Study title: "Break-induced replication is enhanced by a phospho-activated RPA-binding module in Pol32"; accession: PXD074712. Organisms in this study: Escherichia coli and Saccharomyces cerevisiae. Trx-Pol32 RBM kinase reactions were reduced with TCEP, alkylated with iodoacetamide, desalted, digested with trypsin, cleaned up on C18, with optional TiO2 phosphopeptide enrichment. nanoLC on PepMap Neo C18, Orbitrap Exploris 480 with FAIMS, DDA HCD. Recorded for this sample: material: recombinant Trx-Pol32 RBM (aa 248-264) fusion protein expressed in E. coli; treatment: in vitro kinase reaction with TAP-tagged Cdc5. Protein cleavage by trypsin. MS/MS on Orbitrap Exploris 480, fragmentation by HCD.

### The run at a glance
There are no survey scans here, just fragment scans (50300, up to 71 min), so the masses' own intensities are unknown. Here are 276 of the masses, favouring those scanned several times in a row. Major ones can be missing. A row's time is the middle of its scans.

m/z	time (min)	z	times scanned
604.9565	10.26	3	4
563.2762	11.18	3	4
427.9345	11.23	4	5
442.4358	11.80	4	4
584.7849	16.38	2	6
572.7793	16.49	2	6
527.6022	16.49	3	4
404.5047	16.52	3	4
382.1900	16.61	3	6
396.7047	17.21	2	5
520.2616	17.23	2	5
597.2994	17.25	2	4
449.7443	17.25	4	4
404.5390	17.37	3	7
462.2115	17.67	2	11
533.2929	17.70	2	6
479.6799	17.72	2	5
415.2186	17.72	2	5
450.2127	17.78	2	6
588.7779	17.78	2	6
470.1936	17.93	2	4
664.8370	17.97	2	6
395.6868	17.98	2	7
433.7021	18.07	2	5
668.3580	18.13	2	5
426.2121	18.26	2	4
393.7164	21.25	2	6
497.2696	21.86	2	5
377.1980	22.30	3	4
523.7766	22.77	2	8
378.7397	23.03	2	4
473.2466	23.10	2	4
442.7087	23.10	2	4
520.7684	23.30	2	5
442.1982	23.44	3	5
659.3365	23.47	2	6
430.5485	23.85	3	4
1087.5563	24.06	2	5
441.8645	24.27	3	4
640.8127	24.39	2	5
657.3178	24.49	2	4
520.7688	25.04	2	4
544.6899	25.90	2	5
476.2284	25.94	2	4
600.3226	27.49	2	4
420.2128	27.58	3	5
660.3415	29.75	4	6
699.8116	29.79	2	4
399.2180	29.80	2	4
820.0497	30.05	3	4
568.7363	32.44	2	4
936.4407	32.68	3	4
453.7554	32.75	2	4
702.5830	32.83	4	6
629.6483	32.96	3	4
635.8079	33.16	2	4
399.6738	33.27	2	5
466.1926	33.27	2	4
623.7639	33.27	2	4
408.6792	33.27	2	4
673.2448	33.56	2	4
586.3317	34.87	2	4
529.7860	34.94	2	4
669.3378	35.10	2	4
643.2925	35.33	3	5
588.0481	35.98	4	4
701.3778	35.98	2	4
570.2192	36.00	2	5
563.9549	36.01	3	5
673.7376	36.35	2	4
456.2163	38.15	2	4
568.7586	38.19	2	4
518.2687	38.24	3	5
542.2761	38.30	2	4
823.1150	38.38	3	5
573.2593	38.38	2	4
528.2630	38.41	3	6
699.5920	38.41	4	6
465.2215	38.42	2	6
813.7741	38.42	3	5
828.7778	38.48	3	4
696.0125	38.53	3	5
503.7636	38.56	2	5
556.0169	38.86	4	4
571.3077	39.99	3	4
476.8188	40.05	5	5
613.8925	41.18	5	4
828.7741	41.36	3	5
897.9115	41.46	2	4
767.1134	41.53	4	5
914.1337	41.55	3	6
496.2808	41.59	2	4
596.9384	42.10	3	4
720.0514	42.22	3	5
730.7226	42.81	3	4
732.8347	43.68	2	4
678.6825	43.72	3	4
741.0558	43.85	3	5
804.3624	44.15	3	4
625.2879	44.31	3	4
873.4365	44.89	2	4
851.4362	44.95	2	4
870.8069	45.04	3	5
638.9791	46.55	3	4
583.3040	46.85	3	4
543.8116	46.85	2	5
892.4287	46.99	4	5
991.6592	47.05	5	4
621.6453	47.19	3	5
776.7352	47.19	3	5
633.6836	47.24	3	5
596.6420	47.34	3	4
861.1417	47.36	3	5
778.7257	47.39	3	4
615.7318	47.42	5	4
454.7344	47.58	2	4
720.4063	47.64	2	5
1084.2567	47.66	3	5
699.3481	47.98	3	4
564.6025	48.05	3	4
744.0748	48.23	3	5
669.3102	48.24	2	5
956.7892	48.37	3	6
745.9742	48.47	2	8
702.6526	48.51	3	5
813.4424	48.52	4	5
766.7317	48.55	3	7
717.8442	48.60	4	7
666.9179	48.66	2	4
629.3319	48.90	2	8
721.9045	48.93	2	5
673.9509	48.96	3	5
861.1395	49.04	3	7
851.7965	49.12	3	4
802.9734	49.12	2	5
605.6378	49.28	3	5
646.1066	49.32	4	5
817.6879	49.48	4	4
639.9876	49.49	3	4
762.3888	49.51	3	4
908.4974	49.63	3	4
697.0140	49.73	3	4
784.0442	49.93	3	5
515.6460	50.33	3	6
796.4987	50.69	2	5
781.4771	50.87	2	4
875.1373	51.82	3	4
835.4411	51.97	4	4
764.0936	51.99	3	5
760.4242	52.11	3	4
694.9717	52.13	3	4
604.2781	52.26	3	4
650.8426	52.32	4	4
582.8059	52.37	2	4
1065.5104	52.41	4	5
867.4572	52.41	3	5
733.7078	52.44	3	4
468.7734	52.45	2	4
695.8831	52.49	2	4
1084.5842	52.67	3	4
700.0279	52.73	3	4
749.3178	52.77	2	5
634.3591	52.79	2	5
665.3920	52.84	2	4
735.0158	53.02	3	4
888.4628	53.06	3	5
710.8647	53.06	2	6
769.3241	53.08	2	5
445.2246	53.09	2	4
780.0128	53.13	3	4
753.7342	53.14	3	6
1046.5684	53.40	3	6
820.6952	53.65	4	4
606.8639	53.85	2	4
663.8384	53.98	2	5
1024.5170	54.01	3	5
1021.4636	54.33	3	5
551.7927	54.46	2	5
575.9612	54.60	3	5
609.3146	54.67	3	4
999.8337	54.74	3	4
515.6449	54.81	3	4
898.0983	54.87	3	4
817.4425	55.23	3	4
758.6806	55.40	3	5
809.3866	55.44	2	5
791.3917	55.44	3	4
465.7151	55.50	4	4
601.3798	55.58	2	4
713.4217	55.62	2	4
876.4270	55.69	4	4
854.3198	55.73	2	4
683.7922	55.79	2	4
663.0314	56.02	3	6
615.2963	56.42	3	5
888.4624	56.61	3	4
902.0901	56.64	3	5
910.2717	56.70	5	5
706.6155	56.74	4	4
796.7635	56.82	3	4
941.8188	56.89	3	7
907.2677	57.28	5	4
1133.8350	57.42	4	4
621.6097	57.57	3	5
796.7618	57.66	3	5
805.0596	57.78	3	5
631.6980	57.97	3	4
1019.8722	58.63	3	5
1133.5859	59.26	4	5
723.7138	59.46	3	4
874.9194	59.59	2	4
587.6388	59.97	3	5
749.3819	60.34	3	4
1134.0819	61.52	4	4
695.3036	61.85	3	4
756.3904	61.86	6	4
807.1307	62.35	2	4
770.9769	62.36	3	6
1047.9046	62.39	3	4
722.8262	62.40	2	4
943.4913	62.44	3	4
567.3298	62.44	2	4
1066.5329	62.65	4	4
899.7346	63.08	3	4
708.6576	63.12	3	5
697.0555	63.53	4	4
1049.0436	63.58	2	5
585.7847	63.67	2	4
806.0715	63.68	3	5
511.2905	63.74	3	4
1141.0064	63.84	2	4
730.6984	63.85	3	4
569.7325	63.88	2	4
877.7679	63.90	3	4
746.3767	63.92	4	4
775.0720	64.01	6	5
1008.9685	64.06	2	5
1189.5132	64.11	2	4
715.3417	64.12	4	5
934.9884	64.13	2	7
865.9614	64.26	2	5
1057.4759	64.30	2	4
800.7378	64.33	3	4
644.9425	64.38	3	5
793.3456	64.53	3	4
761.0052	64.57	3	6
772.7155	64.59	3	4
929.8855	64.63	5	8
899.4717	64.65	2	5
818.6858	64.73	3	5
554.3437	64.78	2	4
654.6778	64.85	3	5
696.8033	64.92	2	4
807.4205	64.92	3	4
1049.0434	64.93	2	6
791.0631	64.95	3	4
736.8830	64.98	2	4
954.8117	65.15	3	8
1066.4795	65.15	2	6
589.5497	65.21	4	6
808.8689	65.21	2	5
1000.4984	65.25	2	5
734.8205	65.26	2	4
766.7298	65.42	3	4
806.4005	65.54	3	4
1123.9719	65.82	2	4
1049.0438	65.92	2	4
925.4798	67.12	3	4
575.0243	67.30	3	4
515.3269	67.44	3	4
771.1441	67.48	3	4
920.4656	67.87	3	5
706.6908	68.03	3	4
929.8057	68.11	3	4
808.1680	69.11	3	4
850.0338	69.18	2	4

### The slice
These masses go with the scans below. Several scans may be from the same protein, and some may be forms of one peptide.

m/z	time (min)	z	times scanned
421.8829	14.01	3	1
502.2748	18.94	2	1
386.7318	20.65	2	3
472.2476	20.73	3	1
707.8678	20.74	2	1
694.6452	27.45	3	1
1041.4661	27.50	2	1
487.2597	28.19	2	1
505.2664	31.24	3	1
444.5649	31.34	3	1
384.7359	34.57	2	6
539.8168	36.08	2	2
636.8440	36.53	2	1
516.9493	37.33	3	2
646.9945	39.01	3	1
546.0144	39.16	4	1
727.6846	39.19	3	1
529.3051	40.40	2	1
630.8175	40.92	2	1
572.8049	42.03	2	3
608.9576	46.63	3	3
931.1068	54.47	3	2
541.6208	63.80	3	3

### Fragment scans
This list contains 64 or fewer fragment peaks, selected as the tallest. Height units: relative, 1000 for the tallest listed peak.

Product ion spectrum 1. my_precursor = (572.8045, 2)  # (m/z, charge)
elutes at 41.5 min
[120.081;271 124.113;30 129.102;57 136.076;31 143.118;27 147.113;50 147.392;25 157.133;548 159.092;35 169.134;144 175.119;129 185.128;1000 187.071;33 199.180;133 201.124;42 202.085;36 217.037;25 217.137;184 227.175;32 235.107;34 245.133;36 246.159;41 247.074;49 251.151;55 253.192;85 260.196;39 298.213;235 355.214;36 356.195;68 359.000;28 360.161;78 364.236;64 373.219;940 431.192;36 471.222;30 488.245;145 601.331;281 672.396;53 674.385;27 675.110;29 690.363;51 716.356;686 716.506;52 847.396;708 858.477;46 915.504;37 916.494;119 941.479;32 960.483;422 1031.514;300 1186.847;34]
Best candidate: IALMDIDPTR
Estimated probability: 99%
From: Alpha-galactosidase (melA, P06720)
Matched peaks:
m/z 157.13: a2+
m/z 175.12: y1+
m/z 185.13: b2+
m/z 217.14: internal LM-CO
m/z 245.13: internal LM
m/z 247.07: internal MD
m/z 298.21: b3+
m/z 356.20: y3-NH3+
m/z 360.16: internal LMD
m/z 373.22: y3+
m/z 431.19: internal ALMD
m/z 471.22: y4-NH3+
m/z 488.25: y4+
m/z 601.33: y5+
m/z 716.36: y6+
m/z 847.40: y7+
m/z 960.48: y8+
m/z 1031.51: y9+

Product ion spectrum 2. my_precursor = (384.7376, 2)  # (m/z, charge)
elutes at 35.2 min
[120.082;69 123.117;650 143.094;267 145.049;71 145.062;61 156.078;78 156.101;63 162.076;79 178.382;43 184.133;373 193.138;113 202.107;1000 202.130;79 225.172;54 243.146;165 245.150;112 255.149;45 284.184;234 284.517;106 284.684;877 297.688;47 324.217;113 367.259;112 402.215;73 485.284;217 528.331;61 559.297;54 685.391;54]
Best candidate: none found

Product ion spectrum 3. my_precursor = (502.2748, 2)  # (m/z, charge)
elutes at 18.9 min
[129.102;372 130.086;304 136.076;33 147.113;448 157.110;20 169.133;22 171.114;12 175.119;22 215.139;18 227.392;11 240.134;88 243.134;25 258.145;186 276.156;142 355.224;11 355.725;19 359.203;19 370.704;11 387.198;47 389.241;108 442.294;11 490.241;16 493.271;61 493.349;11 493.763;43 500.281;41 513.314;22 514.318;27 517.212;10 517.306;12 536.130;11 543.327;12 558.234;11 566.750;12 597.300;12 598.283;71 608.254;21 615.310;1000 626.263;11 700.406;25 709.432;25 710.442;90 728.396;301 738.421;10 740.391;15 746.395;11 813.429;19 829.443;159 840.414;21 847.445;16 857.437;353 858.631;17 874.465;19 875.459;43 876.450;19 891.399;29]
Best candidate: RTELDIEK
Estimated probability: 99%
From: Protein GrpE (grpE, Q7ABI1)
Matched peaks:
m/z 129.10: y1-H2O+
m/z 130.09: y1-NH3+
m/z 147.11: y1+
m/z 215.14: internal EL-CO
m/z 243.13: internal EL
m/z 258.15: y2-H2O+
m/z 276.16: y2+
m/z 359.20: a3+
m/z 387.20: b3+
m/z 389.24: y3+
m/z 493.27: parent-H2O++
m/z 493.76: parent-NH3++
m/z 500.28: b4+
m/z 597.30: b5-H2O+
m/z 598.28: b5-NH3+
m/z 615.31: b5+
m/z 728.40: b6+
m/z 746.40: y6+
m/z 829.44: a7+
m/z 840.41: b7-NH3+
m/z 847.45: y7+
m/z 857.44: b7+

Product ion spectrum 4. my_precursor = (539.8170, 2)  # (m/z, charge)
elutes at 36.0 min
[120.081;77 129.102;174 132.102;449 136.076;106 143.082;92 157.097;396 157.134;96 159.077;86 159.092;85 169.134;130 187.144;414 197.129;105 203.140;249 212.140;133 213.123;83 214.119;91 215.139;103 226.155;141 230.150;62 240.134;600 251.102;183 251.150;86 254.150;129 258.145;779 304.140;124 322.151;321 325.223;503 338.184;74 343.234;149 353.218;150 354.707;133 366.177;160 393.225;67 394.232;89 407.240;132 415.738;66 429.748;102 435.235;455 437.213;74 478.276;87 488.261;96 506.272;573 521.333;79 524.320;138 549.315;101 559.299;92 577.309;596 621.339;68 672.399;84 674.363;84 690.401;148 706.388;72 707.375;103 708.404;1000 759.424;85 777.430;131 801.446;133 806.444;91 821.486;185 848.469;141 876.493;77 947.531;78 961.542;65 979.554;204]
Best candidate: VGTLPSHLAAL
Estimated probability: 99%
From: Alpha-galactosidase (melA, P06720)
Matched peaks:
m/z 129.10: a2+
m/z 132.10: y1+
m/z 143.08: internal AA
m/z 157.10: b2+
m/z 159.08: internal GT
m/z 187.14: internal TL-CO
m/z 197.13: internal TL-H2O
m/z 203.14: y2+
m/z 215.14: internal TL
m/z 230.15: a3+
m/z 240.13: b3-H2O+
m/z 251.15: internal HL
m/z 258.15: b3+
m/z 304.14: internal PSH-H2O
m/z 322.15: internal PSH
m/z 338.18: internal SHL
m/z 353.22: b4-H2O+
m/z 354.71: y7++
m/z 393.23: internal HLAA
m/z 394.23: b8-H2O++
m/z 429.75: b9-H2O++
m/z 435.24: internal LPSH
m/z 506.27: internal PSHLA
m/z 524.32: y5+
m/z 577.31: internal PSHLAA
m/z 674.36: b7-H2O+
m/z 690.40: y7-H2O+
m/z 708.40: y7+
m/z 821.49: y8+
m/z 876.49: b9+
m/z 947.53: b10+
m/z 961.54: y10-H2O+
m/z 979.55: y10+

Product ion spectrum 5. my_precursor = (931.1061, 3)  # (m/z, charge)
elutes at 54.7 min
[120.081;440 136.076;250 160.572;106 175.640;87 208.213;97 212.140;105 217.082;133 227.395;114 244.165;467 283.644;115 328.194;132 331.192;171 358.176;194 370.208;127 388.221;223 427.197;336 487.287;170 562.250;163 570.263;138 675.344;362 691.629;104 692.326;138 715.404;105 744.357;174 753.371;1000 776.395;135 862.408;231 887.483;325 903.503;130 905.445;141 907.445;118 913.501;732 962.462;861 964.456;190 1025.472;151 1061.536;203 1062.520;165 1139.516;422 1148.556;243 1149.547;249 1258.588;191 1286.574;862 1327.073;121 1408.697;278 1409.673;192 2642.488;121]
Best candidate: TDTFLFHYNFPPYSVGETGMVGSPK
Estimated probability: 99%
From: Polyribonucleotide nucleotidyltransferase (pnp, Q8X9M3)
Matched peaks:
m/z 120.08: imm. F
m/z 136.08: imm. Y
m/z 217.08: b2+
m/z 244.17: y2+
m/z 331.19: y3+
m/z 358.18: internal PPY
m/z 370.21: y4-H2O+
m/z 388.22: y4+
m/z 487.29: y5+
m/z 570.26: b9++
m/z 675.34: y7+
m/z 692.33: b11++
m/z 744.36: y15-H2O++
m/z 753.37: y15++
m/z 776.40: y8+
m/z 862.41: b7+
m/z 905.45: y9+
m/z 962.46: y10+
m/z 1025.47: b8+
m/z 1061.54: y11+
m/z 1139.52: b9+
m/z 1148.56: y12+
m/z 1258.59: a10+
m/z 1286.57: b10+
m/z 1408.70: y14+

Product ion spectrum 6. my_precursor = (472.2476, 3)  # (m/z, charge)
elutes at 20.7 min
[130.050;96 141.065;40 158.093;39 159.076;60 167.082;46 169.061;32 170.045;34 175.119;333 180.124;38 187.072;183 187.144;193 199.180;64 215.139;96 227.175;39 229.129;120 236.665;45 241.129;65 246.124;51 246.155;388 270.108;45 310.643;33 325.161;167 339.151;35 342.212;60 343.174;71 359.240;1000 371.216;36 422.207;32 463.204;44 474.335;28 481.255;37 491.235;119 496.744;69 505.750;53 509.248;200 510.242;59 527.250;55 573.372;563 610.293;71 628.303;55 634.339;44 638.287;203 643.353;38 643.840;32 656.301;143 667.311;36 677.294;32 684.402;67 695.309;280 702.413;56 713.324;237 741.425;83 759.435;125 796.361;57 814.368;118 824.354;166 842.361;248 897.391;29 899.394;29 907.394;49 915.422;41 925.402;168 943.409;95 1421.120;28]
Best candidate: EGRPSEGETLIAR
Estimated probability: 99%
From: Polyribonucleotide nucleotidyltransferase (pnp, Q8X9M3)
Matched peaks:
m/z 158.09: y1-NH3+
m/z 159.08: a2+
m/z 169.06: b2-H2O+
m/z 175.12: y1+
m/z 180.12: y3++
m/z 187.07: b2+
m/z 187.14: internal TL-CO
m/z 199.18: internal LI-CO
m/z 215.14: internal TL
m/z 227.18: internal LI
m/z 229.13: y2-NH3+
m/z 236.67: y4++
m/z 246.16: y2+
m/z 325.16: b3-H2O+
m/z 342.21: y3-NH3+
m/z 343.17: b3+
m/z 359.24: y3+
m/z 371.22: y7-H2O++
m/z 422.21: b4-H2O+
m/z 463.20: b9-H2O++
m/z 509.25: b5-H2O+
m/z 527.25: b5+
m/z 573.37: y5+
m/z 628.30: a6+
m/z 634.34: y12-H2O++
m/z 638.29: b6-H2O+
m/z 643.35: y12++
m/z 656.30: b6+
m/z 684.40: y6-H2O+
m/z 695.31: b7-H2O+
m/z 702.41: y6+
m/z 713.32: b7+
m/z 741.43: y7-H2O+
m/z 759.44: y7+
m/z 814.37: a8+
m/z 824.35: b8-H2O+
m/z 842.36: b8+
m/z 915.42: a9+
m/z 925.40: b9-H2O+
m/z 943.41: b9+

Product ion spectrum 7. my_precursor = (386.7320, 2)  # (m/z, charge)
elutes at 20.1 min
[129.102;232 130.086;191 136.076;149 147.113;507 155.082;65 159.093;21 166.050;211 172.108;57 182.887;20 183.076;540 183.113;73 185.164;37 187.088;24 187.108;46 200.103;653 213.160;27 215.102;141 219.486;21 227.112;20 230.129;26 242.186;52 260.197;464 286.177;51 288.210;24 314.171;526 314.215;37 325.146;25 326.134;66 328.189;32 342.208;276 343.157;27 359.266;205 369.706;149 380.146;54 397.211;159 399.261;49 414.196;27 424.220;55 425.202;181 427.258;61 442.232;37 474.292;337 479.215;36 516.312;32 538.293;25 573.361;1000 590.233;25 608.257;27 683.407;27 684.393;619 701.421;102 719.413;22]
Best candidate: AQVDVIK
Estimated probability: 99%
From: Polyribonucleotide nucleotidyltransferase (pnp, Q8X9M3)
Matched peaks:
m/z 129.10: y1-H2O+
m/z 130.09: y1-NH3+
m/z 147.11: y1+
m/z 172.11: a2+
m/z 183.08: b2-NH3+
m/z 185.16: internal VI-CO
m/z 187.11: internal VD-CO
m/z 200.10: b2+
m/z 213.16: internal VI
m/z 215.10: internal VD
m/z 242.19: y2-H2O+
m/z 260.20: y2+
m/z 314.17: internal VDV
m/z 328.19: internal DVI
m/z 342.21: y6-H2O++
m/z 359.27: y3+
m/z 414.20: b4+
m/z 427.26: internal VDVI
m/z 442.23: internal QVDV
m/z 474.29: y4+
m/z 573.36: y5+
m/z 683.41: y6-H2O+
m/z 684.39: y6-NH3+
m/z 701.42: y6+

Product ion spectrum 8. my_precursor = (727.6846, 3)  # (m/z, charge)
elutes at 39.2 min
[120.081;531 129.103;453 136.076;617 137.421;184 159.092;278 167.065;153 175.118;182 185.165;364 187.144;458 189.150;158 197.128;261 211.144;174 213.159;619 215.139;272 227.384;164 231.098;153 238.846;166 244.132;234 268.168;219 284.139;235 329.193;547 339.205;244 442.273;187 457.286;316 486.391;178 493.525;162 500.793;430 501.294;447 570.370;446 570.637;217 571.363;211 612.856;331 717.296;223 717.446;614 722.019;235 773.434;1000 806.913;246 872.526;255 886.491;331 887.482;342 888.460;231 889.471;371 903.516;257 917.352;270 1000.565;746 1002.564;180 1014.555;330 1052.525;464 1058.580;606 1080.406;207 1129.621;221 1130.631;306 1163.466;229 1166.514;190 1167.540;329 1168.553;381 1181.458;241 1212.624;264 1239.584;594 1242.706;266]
Best candidate: ESSEHFAEYTPWFIKPGR
Estimated probability: 99%
From: Alpha-galactosidase (melA, P06720)
Matched peaks:
m/z 120.08: imm. F
m/z 136.08: imm. Y
m/z 159.09: imm. W
m/z 175.12: y1+
m/z 329.19: y3+
m/z 457.29: y4+
m/z 500.79: y8++
m/z 501.29: y8++ isotope
m/z 570.37: y5+
m/z 717.30: b6+
m/z 717.45: y6+
m/z 722.02: parent-NH3+++
m/z 886.49: y7-NH3+
m/z 903.52: y7+
m/z 917.35: b8+
m/z 1000.57: y8+
m/z 1080.41: b9+
m/z 1163.47: b10-H2O+
m/z 1181.46: b10+

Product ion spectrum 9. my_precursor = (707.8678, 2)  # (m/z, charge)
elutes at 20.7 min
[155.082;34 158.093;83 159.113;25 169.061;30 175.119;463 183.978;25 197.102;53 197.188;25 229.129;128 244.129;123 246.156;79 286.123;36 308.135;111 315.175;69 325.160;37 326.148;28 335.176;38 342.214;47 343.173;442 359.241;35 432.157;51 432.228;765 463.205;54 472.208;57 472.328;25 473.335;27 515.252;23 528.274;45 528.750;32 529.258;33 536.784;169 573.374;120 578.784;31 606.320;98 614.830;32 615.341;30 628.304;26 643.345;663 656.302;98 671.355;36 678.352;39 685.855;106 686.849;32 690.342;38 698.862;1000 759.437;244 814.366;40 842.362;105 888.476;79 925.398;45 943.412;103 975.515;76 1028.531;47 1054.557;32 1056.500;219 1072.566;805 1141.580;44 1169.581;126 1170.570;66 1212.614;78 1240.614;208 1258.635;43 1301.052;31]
Same neutral mass as scan 6, at another charge and at about the same time. The peaks in common include that scan's b8+, b9+, y1+, y2+, y3+, y5+, y7+ and y12++.
Best candidate: EGRPSEGETLIAR
Estimated probability: 99%
From: Polyribonucleotide nucleotidyltransferase (pnp, Q8X9M3)
Matched peaks:
m/z 158.09: y1-NH3+
m/z 169.06: b2-H2O+
m/z 175.12: y1+
m/z 229.13: y2-NH3+
m/z 246.16: y2+
m/z 315.18: a3+
m/z 325.16: b3-H2O+
m/z 326.15: b3-NH3+
m/z 342.21: y3-NH3+
m/z 343.17: b3+
m/z 359.24: y3+
m/z 463.21: b9-H2O++
m/z 472.21: b9++
m/z 472.33: y4+
m/z 528.27: y10-NH3++
m/z 528.75: b10++
m/z 536.78: y10++
m/z 573.37: y5+
m/z 606.32: y11-NH3++
m/z 614.83: y11++
m/z 628.30: a6+
m/z 643.35: y12++
m/z 656.30: b6+
m/z 698.86: parent-H2O++
m/z 759.44: y7+
m/z 814.37: a8+
m/z 842.36: b8+
m/z 888.48: y8+
m/z 925.40: b9-H2O+
m/z 943.41: b9+
m/z 975.52: y9+
m/z 1054.56: y10-H2O+
m/z 1056.50: b10+
m/z 1072.57: y10+
m/z 1141.58: a11+
m/z 1169.58: b11+
m/z 1212.61: a12+
m/z 1240.61: b12+

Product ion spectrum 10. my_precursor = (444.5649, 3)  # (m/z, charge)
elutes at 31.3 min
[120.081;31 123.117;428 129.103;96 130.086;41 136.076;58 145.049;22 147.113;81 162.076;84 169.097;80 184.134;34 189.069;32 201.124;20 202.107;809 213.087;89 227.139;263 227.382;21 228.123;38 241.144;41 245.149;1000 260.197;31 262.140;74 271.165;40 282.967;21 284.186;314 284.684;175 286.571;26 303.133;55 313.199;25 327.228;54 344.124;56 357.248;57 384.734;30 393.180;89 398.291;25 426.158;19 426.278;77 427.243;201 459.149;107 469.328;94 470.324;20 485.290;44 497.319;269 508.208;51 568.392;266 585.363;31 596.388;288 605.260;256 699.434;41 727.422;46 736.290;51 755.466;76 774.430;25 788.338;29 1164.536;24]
Best candidate: RGVLAVMPDMDK
Estimated probability: 99%
From: Polyribonucleotide nucleotidyltransferase (pnp, Q8X9M3)
Matched peaks:
m/z 129.10: y1-H2O+
m/z 130.09: y1-NH3+
m/z 147.11: y1+
m/z 262.14: y2+
m/z 303.13: y5++
m/z 313.20: b3+
m/z 393.18: y3+
m/z 426.28: b4+
m/z 497.32: b5+
m/z 508.21: y4+
m/z 568.39: a6+
m/z 596.39: b6+
m/z 605.26: y5+
m/z 699.43: a7+
m/z 727.42: b7+

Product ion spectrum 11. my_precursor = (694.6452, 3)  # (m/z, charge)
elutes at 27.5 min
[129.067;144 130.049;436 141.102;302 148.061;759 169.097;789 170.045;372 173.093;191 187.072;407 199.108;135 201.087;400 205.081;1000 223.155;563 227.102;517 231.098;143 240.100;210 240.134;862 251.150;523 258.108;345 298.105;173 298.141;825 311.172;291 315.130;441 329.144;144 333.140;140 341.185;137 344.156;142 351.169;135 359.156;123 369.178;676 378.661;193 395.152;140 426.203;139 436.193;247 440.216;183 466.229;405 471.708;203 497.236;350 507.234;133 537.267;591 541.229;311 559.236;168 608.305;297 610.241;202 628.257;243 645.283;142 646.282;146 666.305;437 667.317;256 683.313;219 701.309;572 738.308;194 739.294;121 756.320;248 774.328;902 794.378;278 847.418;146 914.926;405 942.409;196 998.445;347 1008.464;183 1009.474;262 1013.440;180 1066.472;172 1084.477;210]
Best candidate: EATEQSQPAAAPEAPAAEQGE
Estimated probability: 99%
From: Polyribonucleotide nucleotidyltransferase (pnp, Q8X9M3)
Matched peaks:
m/z 130.05: y1-H2O+
m/z 148.06: y1+
m/z 173.09: a2+
m/z 187.07: y2-H2O+
m/z 201.09: b2+
m/z 205.08: y2+
m/z 240.13: internal PAA
m/z 298.14: internal APE
m/z 311.17: internal PAAA
m/z 315.13: y3-H2O+
m/z 329.14: internal AEQ
m/z 333.14: y3+
m/z 344.16: internal QSQ
m/z 359.16: internal TEQ
m/z 369.18: internal AAPE
m/z 466.23: internal PEAPA
m/z 497.24: internal PAAEQ
m/z 537.27: internal PAAAPE
m/z 541.23: b5-H2O+
m/z 559.24: b5+
m/z 628.26: b6-H2O+
m/z 701.31: y7+
m/z 756.32: b7-H2O+
m/z 774.33: b7+
m/z 942.41: b9+
m/z 998.45: y10+
m/z 1013.44: b10+
m/z 1066.47: b11-H2O+
m/z 1084.48: b11+

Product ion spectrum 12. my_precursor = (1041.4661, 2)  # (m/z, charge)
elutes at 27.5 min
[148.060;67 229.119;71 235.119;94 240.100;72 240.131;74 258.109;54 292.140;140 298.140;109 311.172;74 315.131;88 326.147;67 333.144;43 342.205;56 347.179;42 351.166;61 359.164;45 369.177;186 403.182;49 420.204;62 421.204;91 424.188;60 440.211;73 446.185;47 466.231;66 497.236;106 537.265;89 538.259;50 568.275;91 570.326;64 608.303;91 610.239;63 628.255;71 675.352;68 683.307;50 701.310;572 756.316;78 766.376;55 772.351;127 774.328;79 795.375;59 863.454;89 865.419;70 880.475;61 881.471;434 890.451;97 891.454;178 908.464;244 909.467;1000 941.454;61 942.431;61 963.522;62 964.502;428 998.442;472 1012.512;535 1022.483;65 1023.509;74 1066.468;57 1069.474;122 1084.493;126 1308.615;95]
The same neutral mass as scan 11, in a different charge state and at about the same time. The peaks in common include scan 11's b7+, b9+, b11+, y1+, y3+, y7+ and y10+.
Best candidate: EATEQSQPAAAPEAPAAEQGE
Estimated probability: 90%
From: Polyribonucleotide nucleotidyltransferase (pnp, Q8X9M3)
Matched peaks:
m/z 148.06: y1+
m/z 298.14: internal APE
m/z 311.17: internal PAAA
m/z 315.13: y3-H2O+
m/z 333.14: y3+
m/z 369.18: internal AAPE
m/z 466.23: internal PEAPA
m/z 497.24: internal PAAEQ
m/z 537.27: internal PAAAPE
m/z 628.26: b6-H2O+
m/z 683.31: y7-H2O+
m/z 701.31: y7+
m/z 756.32: b7-H2O+
m/z 772.35: y8+
m/z 774.33: b7+
m/z 942.43: b9+
m/z 998.44: y10+
m/z 1066.47: b11-H2O+
m/z 1069.47: y11+
m/z 1084.49: b11+
m/z 1308.62: y14+

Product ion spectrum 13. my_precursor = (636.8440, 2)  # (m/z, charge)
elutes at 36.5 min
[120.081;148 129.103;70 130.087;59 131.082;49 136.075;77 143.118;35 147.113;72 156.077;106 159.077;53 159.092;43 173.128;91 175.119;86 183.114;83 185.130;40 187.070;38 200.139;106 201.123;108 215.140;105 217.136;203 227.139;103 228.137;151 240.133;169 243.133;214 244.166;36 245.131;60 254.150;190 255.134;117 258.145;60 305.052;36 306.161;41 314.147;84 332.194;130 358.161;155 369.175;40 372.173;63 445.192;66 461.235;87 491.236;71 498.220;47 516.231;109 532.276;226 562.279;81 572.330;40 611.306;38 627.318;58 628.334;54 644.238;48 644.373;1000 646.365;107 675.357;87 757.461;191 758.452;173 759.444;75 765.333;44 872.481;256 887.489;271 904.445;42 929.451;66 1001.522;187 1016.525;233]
Best candidate: ASLEDIPATISR
Estimated probability: 99%
From: Interstrand DNA cross-link repair glycosylase (ycaQ, P75843)
Matched peaks:
m/z 131.08: a2+
m/z 159.08: b2+
m/z 175.12: y1+
m/z 244.17: a3+
m/z 254.15: b3-H2O+
m/z 358.16: internal LED
m/z 445.19: internal SLED
m/z 498.22: b5-H2O+
m/z 516.23: b5+
m/z 611.31: b6-H2O+
m/z 628.33: parent-NH3++
m/z 644.37: y6+
m/z 757.46: y7+
m/z 872.48: y8+
m/z 1001.52: y9+

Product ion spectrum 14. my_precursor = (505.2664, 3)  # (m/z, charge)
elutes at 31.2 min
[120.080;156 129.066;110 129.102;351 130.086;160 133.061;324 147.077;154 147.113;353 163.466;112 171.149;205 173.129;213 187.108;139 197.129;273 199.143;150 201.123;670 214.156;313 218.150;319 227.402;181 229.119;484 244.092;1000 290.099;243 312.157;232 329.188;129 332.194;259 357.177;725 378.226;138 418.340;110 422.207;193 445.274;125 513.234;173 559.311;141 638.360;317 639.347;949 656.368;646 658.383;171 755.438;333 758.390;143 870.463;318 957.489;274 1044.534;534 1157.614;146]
Best candidate: IDQLSSDVQT(-h2o)LNAK
Estimated probability: 90%
From: Major outer membrane lipoprotein Lpp (lpp, P69778)
Matched peaks:
m/z 129.10: y1-H2O+
m/z 130.09: y1-NH3+
m/z 147.11: y1+
m/z 197.13: internal T(-h2o)L
m/z 201.12: a2+
m/z 218.15: y2+
m/z 229.12: b2+
m/z 244.09: internal DQ
m/z 290.10: internal SSD
m/z 329.19: a3+
m/z 332.19: y3+
m/z 357.18: b3+
m/z 378.23: y7++
m/z 445.27: y4+
m/z 638.36: y6-H2O+
m/z 639.35: y6-NH3+
m/z 656.37: y6+
m/z 755.44: y7+
m/z 870.46: y8+
m/z 957.49: y9+
m/z 1044.53: y10+
m/z 1157.61: y11+

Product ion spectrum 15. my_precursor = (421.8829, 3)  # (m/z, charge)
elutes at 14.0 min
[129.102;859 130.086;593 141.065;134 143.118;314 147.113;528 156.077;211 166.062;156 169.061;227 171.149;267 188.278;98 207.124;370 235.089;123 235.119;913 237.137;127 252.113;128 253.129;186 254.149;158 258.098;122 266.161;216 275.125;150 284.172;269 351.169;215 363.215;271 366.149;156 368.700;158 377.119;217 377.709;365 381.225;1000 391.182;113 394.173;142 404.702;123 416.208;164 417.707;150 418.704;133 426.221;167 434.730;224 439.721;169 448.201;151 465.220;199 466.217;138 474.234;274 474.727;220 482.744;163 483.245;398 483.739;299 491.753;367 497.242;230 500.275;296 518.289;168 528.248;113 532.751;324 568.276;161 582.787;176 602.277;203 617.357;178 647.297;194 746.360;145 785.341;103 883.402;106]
Best candidate: (pyro)-QGLNNHVHPHK
Estimated probability: 99%
From: Tyrosine recombinase XerC (xerC, P0A8P6)
Matched peaks:
m/z 129.10: y1-H2O+
m/z 130.09: y1-NH3+
m/z 141.07: a2+
m/z 147.11: y1+
m/z 169.06: b2+
m/z 254.15: a3+
m/z 266.16: y2-H2O+
m/z 284.17: y2+
m/z 363.22: y3-H2O+
m/z 377.71: y6++
m/z 381.23: y3+
m/z 416.21: parent-NH3+++
m/z 426.22: y7-NH3++
m/z 434.73: y7++
m/z 465.22: internal NNHV
m/z 483.25: y8-NH3++
m/z 491.75: y8++
m/z 500.28: y4-H2O+
m/z 518.29: y4+
m/z 617.36: y5+
m/z 647.30: b6+
m/z 746.36: b7+

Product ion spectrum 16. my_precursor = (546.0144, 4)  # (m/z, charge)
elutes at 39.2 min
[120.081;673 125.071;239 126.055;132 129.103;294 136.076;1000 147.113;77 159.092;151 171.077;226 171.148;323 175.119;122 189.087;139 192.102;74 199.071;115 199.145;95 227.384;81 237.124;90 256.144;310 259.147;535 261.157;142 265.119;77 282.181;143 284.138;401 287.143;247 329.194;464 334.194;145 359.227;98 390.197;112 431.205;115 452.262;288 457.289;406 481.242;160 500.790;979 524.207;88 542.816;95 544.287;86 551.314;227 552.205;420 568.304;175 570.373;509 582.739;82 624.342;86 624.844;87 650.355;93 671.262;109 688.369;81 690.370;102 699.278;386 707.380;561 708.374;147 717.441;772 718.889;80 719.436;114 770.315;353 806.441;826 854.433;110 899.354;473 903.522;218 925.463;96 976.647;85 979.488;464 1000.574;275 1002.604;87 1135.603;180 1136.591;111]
The same neutral mass as scan 8, in a different charge state and at about the same time. Shared peaks include scan 8's y1+, y3+, y4+, y5+, y6+, y7+, y8+ and y8++.
Best candidate: ESSEHFAEYTPWFIKPGR
Estimated probability: 90%
From: Alpha-galactosidase (melA, P06720)
Matched peaks:
m/z 120.08: imm. F
m/z 136.08: imm. Y
m/z 159.09: imm. W
m/z 175.12: y1+
m/z 189.09: a2+
m/z 199.07: b2-H2O+
m/z 237.12: internal YT-CO
m/z 256.14: internal PW-CO
m/z 265.12: internal YT
m/z 284.14: internal PW
m/z 329.19: y3+
m/z 334.19: y8+++
m/z 359.23: y6++
m/z 431.21: internal PWF
m/z 452.26: y7++
m/z 457.29: y4+
m/z 500.79: y8++
m/z 551.31: y9++
m/z 552.21: b5-H2O+
m/z 570.37: y5+
m/z 688.37: y11-H2O++
m/z 699.28: b6-H2O+
m/z 717.44: y6+
m/z 770.32: b7-H2O+
m/z 899.35: b8-H2O+
m/z 903.52: y7+
m/z 1000.57: y8+

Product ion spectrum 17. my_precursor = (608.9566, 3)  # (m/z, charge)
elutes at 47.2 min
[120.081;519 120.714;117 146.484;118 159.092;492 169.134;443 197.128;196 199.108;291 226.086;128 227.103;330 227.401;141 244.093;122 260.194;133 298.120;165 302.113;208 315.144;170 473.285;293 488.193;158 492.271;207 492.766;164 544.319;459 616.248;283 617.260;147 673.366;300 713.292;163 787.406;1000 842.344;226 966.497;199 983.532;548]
Best candidate: WDWQPEPVNEALNAR
Estimated probability: 90%
From: Polyribonucleotide nucleotidyltransferase (pnp, Q8X9M3)
Matched peaks:
m/z 159.09: imm. W
m/z 169.13: internal PV-CO
m/z 197.13: internal PV
m/z 199.11: internal PE-CO
m/z 227.10: internal PE
m/z 244.09: internal NE
m/z 302.11: b2+
m/z 315.14: internal WQ
m/z 473.29: y4+
m/z 488.19: b3+
m/z 492.27: y9++
m/z 544.32: y5+
m/z 616.25: b4+
m/z 673.37: y6+
m/z 713.29: b5+
m/z 787.41: y7+
m/z 842.34: b6+
m/z 966.50: y9-NH3+
m/z 983.53: y9+

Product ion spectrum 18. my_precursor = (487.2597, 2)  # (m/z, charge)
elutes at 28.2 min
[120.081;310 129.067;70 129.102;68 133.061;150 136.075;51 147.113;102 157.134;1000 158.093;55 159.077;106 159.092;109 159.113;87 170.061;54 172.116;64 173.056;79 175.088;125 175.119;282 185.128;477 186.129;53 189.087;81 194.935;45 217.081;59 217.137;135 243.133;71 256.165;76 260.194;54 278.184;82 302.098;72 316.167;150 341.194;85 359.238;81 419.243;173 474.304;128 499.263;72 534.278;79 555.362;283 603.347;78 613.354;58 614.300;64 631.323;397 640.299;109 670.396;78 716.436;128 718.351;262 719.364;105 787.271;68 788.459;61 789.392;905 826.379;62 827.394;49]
Best candidate: ALASPDMIR
Estimated probability: 99%
From: DNA-directed RNA polymerase subunit beta' (rpoC, P0A8T8)
Matched peaks:
m/z 157.13: a2+
m/z 158.09: y1-NH3+
m/z 159.08: internal AS
m/z 175.12: y1+
m/z 185.13: b2+
m/z 256.17: b3+
m/z 316.17: y5++
m/z 419.24: y3+
m/z 614.30: y5-NH3+
m/z 631.32: y5+
m/z 718.35: y6+
m/z 789.39: y7+

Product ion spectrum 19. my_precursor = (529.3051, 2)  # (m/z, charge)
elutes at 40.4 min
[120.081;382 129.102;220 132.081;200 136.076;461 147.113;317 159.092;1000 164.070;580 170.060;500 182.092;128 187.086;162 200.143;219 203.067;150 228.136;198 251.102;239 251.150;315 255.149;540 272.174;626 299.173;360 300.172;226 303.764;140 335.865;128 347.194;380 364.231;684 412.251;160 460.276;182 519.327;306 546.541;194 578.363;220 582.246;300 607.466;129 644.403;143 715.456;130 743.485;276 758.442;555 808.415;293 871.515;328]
Best candidate: WLNLAIAEK
Estimated probability: 99%
From: Adenylosuccinate lyase (ADE13, Q05911, Saccharomyces cerevisiae)
Matched peaks:
m/z 129.10: y1-H2O+
m/z 147.11: y1+
m/z 159.09: imm. W
m/z 272.17: a2+
m/z 299.17: internal NLA
m/z 300.17: b2+
m/z 347.19: y3+
m/z 460.28: y4+
m/z 644.40: y6+
m/z 758.44: y7+
m/z 871.52: y8+

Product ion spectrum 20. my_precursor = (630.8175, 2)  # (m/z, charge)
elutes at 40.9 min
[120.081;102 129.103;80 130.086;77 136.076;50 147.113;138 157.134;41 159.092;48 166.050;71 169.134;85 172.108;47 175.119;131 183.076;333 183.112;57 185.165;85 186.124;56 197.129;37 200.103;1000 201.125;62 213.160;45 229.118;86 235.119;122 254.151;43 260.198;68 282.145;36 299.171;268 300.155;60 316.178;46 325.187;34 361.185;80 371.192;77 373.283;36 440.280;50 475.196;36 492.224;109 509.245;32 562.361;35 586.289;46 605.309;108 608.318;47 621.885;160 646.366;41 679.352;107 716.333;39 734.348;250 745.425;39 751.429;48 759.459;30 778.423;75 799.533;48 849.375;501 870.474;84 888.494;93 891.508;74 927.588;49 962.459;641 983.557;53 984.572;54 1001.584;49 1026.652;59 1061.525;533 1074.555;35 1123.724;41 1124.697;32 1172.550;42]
Best candidate: AQVLDELMGER
Estimated probability: 99%
From: Polyribonucleotide nucleotidyltransferase (pnp, Q8X9M3)
Matched peaks:
m/z 172.11: a2+
m/z 175.12: y1+
m/z 183.08: b2-NH3+
m/z 185.17: internal VL-CO
m/z 200.10: b2+
m/z 201.13: internal LD-CO
m/z 213.16: internal VL
m/z 229.12: internal LD
m/z 282.15: b3-NH3+
m/z 299.17: b3+
m/z 361.19: y3+
m/z 475.20: y4-NH3+
m/z 492.22: y4+
m/z 586.29: y10-H2O++
m/z 605.31: y5+
m/z 716.33: y6-H2O+
m/z 734.35: y6+
m/z 849.38: y7+
m/z 962.46: y8+
m/z 1061.53: y9+
m/z 1172.55: y10-NH3+

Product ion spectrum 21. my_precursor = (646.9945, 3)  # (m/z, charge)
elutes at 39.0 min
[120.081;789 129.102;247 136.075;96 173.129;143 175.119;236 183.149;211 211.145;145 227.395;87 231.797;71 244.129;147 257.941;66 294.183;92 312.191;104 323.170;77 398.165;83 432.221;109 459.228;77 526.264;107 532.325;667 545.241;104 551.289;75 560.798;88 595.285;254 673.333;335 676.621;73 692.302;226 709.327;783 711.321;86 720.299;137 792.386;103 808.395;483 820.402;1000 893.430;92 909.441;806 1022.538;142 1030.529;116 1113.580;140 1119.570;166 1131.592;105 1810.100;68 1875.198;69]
Best candidate: KPGQDFFPLTVNYQER
Estimated probability: 99%
From: Polyribonucleotide nucleotidyltransferase (pnp, Q8X9M3)
Matched peaks:
m/z 120.08: imm. F
m/z 136.08: imm. Y
m/z 175.12: y1+
m/z 183.15: internal PL-CO
m/z 211.15: internal PL
m/z 294.18: internal PLT-H2O
m/z 312.19: internal PLT
m/z 398.17: internal PGQD
m/z 432.22: y3+
m/z 459.23: b8++
m/z 526.26: b5+
m/z 551.29: y9-H2O++
m/z 595.29: y4+
m/z 673.33: b6+
m/z 692.30: y5-NH3+
m/z 709.33: y5+
m/z 808.40: y6+
m/z 820.40: b7+
m/z 909.44: y7+
m/z 1022.54: y8+
m/z 1030.53: b9+
m/z 1113.58: b10-H2O+
m/z 1119.57: y9+
m/z 1131.59: b10+

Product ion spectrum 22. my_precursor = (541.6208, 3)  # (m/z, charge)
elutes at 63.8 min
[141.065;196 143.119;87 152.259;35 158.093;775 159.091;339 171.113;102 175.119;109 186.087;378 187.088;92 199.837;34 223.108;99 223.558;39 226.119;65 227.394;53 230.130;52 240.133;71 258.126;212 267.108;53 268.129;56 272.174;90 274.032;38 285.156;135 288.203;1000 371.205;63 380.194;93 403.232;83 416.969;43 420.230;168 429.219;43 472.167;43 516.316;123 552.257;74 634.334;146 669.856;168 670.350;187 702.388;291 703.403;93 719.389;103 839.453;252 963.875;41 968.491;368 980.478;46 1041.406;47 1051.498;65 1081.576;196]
Best candidate: NAVAWIEHWLDLR
Estimated probability: 99%
From: Tyrosine recombinase XerC (xerC, P0A8P6)
Matched peaks:
m/z 143.12: internal AV-CO
m/z 158.09: a2+
m/z 159.09: imm. W
m/z 171.11: internal AV
m/z 175.12: y1+
m/z 186.09: b2+
m/z 230.13: internal AW-CO
m/z 258.13: internal AW
m/z 267.11: internal EH
m/z 268.13: b3-NH3+
m/z 285.16: b3+
m/z 288.20: y2+
m/z 380.19: internal IEH
m/z 403.23: y3+
m/z 420.23: y6++
m/z 516.32: y4+
m/z 552.26: internal HWLD
m/z 634.33: y9++
m/z 669.86: y10++
m/z 702.39: y5+
m/z 719.39: y11++
m/z 839.45: y6+
m/z 968.49: y7+
m/z 1081.58: y8+

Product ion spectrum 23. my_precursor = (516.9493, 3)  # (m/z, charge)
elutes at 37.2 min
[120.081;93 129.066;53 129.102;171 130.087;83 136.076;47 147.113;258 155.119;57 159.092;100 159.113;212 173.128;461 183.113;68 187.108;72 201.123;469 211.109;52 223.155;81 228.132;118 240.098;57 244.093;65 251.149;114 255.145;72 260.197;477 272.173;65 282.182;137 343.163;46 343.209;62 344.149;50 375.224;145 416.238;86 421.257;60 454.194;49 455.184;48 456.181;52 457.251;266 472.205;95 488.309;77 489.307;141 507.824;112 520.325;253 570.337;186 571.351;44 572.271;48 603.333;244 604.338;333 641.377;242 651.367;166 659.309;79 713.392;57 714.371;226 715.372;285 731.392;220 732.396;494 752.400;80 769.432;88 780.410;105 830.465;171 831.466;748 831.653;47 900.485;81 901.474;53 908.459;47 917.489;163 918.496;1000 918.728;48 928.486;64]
Best candidate: HILGVMEQAINAPR
Estimated probability: 99%
From: Polyribonucleotide nucleotidyltransferase (pnp, Q8X9M3)
Matched peaks:
m/z 223.16: a2+
m/z 251.15: b2+
m/z 255.15: y2-NH3+
m/z 272.17: y2+
m/z 343.21: y3+
m/z 421.26: b4+
m/z 457.25: y4+
m/z 520.33: b5+
m/z 570.34: y5+
m/z 641.38: y6+
m/z 651.37: b6+
m/z 752.40: y7-NH3+
m/z 769.43: y7+
m/z 780.41: b7+
m/z 908.46: b8+

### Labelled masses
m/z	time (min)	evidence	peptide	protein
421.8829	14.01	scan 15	(pyro)-QGLNNHVHPHK	xerC
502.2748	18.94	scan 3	RTELDIEK	grpE
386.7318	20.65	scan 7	AQVDVIK	pnp
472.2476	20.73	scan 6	EGRPSEGETLIAR	pnp
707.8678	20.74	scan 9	EGRPSEGETLIAR	pnp
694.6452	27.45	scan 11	EATEQSQPAAAPEAPAAEQGE	pnp
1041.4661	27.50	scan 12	EATEQSQPAAAPEAPAAEQGE	pnp
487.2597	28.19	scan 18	ALASPDMIR	rpoC
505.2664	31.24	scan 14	IDQLSSDVQT(-h2o)LNAK	lpp
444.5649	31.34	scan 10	RGVLAVMPDMDK	pnp
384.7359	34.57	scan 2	no label	-
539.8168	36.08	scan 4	VGTLPSHLAAL	melA
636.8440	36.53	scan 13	ASLEDIPATISR	ycaQ
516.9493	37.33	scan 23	HILGVMEQAINAPR	pnp
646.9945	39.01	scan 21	KPGQDFFPLTVNYQER	pnp
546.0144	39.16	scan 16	ESSEHFAEYTPWFIKPGR	melA
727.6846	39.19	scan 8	ESSEHFAEYTPWFIKPGR	melA
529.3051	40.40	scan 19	WLNLAIAEK	ADE13
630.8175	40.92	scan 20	AQVLDELMGER	pnp
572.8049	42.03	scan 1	IALMDIDPTR	melA
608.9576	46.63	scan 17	WDWQPEPVNEALNAR	pnp
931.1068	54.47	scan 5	TDTFLFHYNFPPYSVGETGMVGSPK	pnp
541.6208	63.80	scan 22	NAVAWIEHWLDLR	xerC

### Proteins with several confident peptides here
- Scans 1, 4, 8 and 16: 3 peptides of Alpha-galactosidase (melA, P06720). These scans cover residues 36-45, 264-281 and 378-388 of its 451 residues.
- Scans 5, 6, 7, 9, 10, 11, 12, 17, 20, 21 and 23: 9 peptides of Polyribonucleotide nucleotidyltransferase (pnp, Q8X9M3). These scans cover residues 51-66, 81-93, 231-245, 268-274, 362-397, 409-420, 532-545 and 691-711 of its 711 residues.
- Scans 15 and 22: 2 peptides of Tyrosine recombinase XerC (xerC, P0A8P6). These scans cover residues 184-196 and 231-241 of its 298 residues.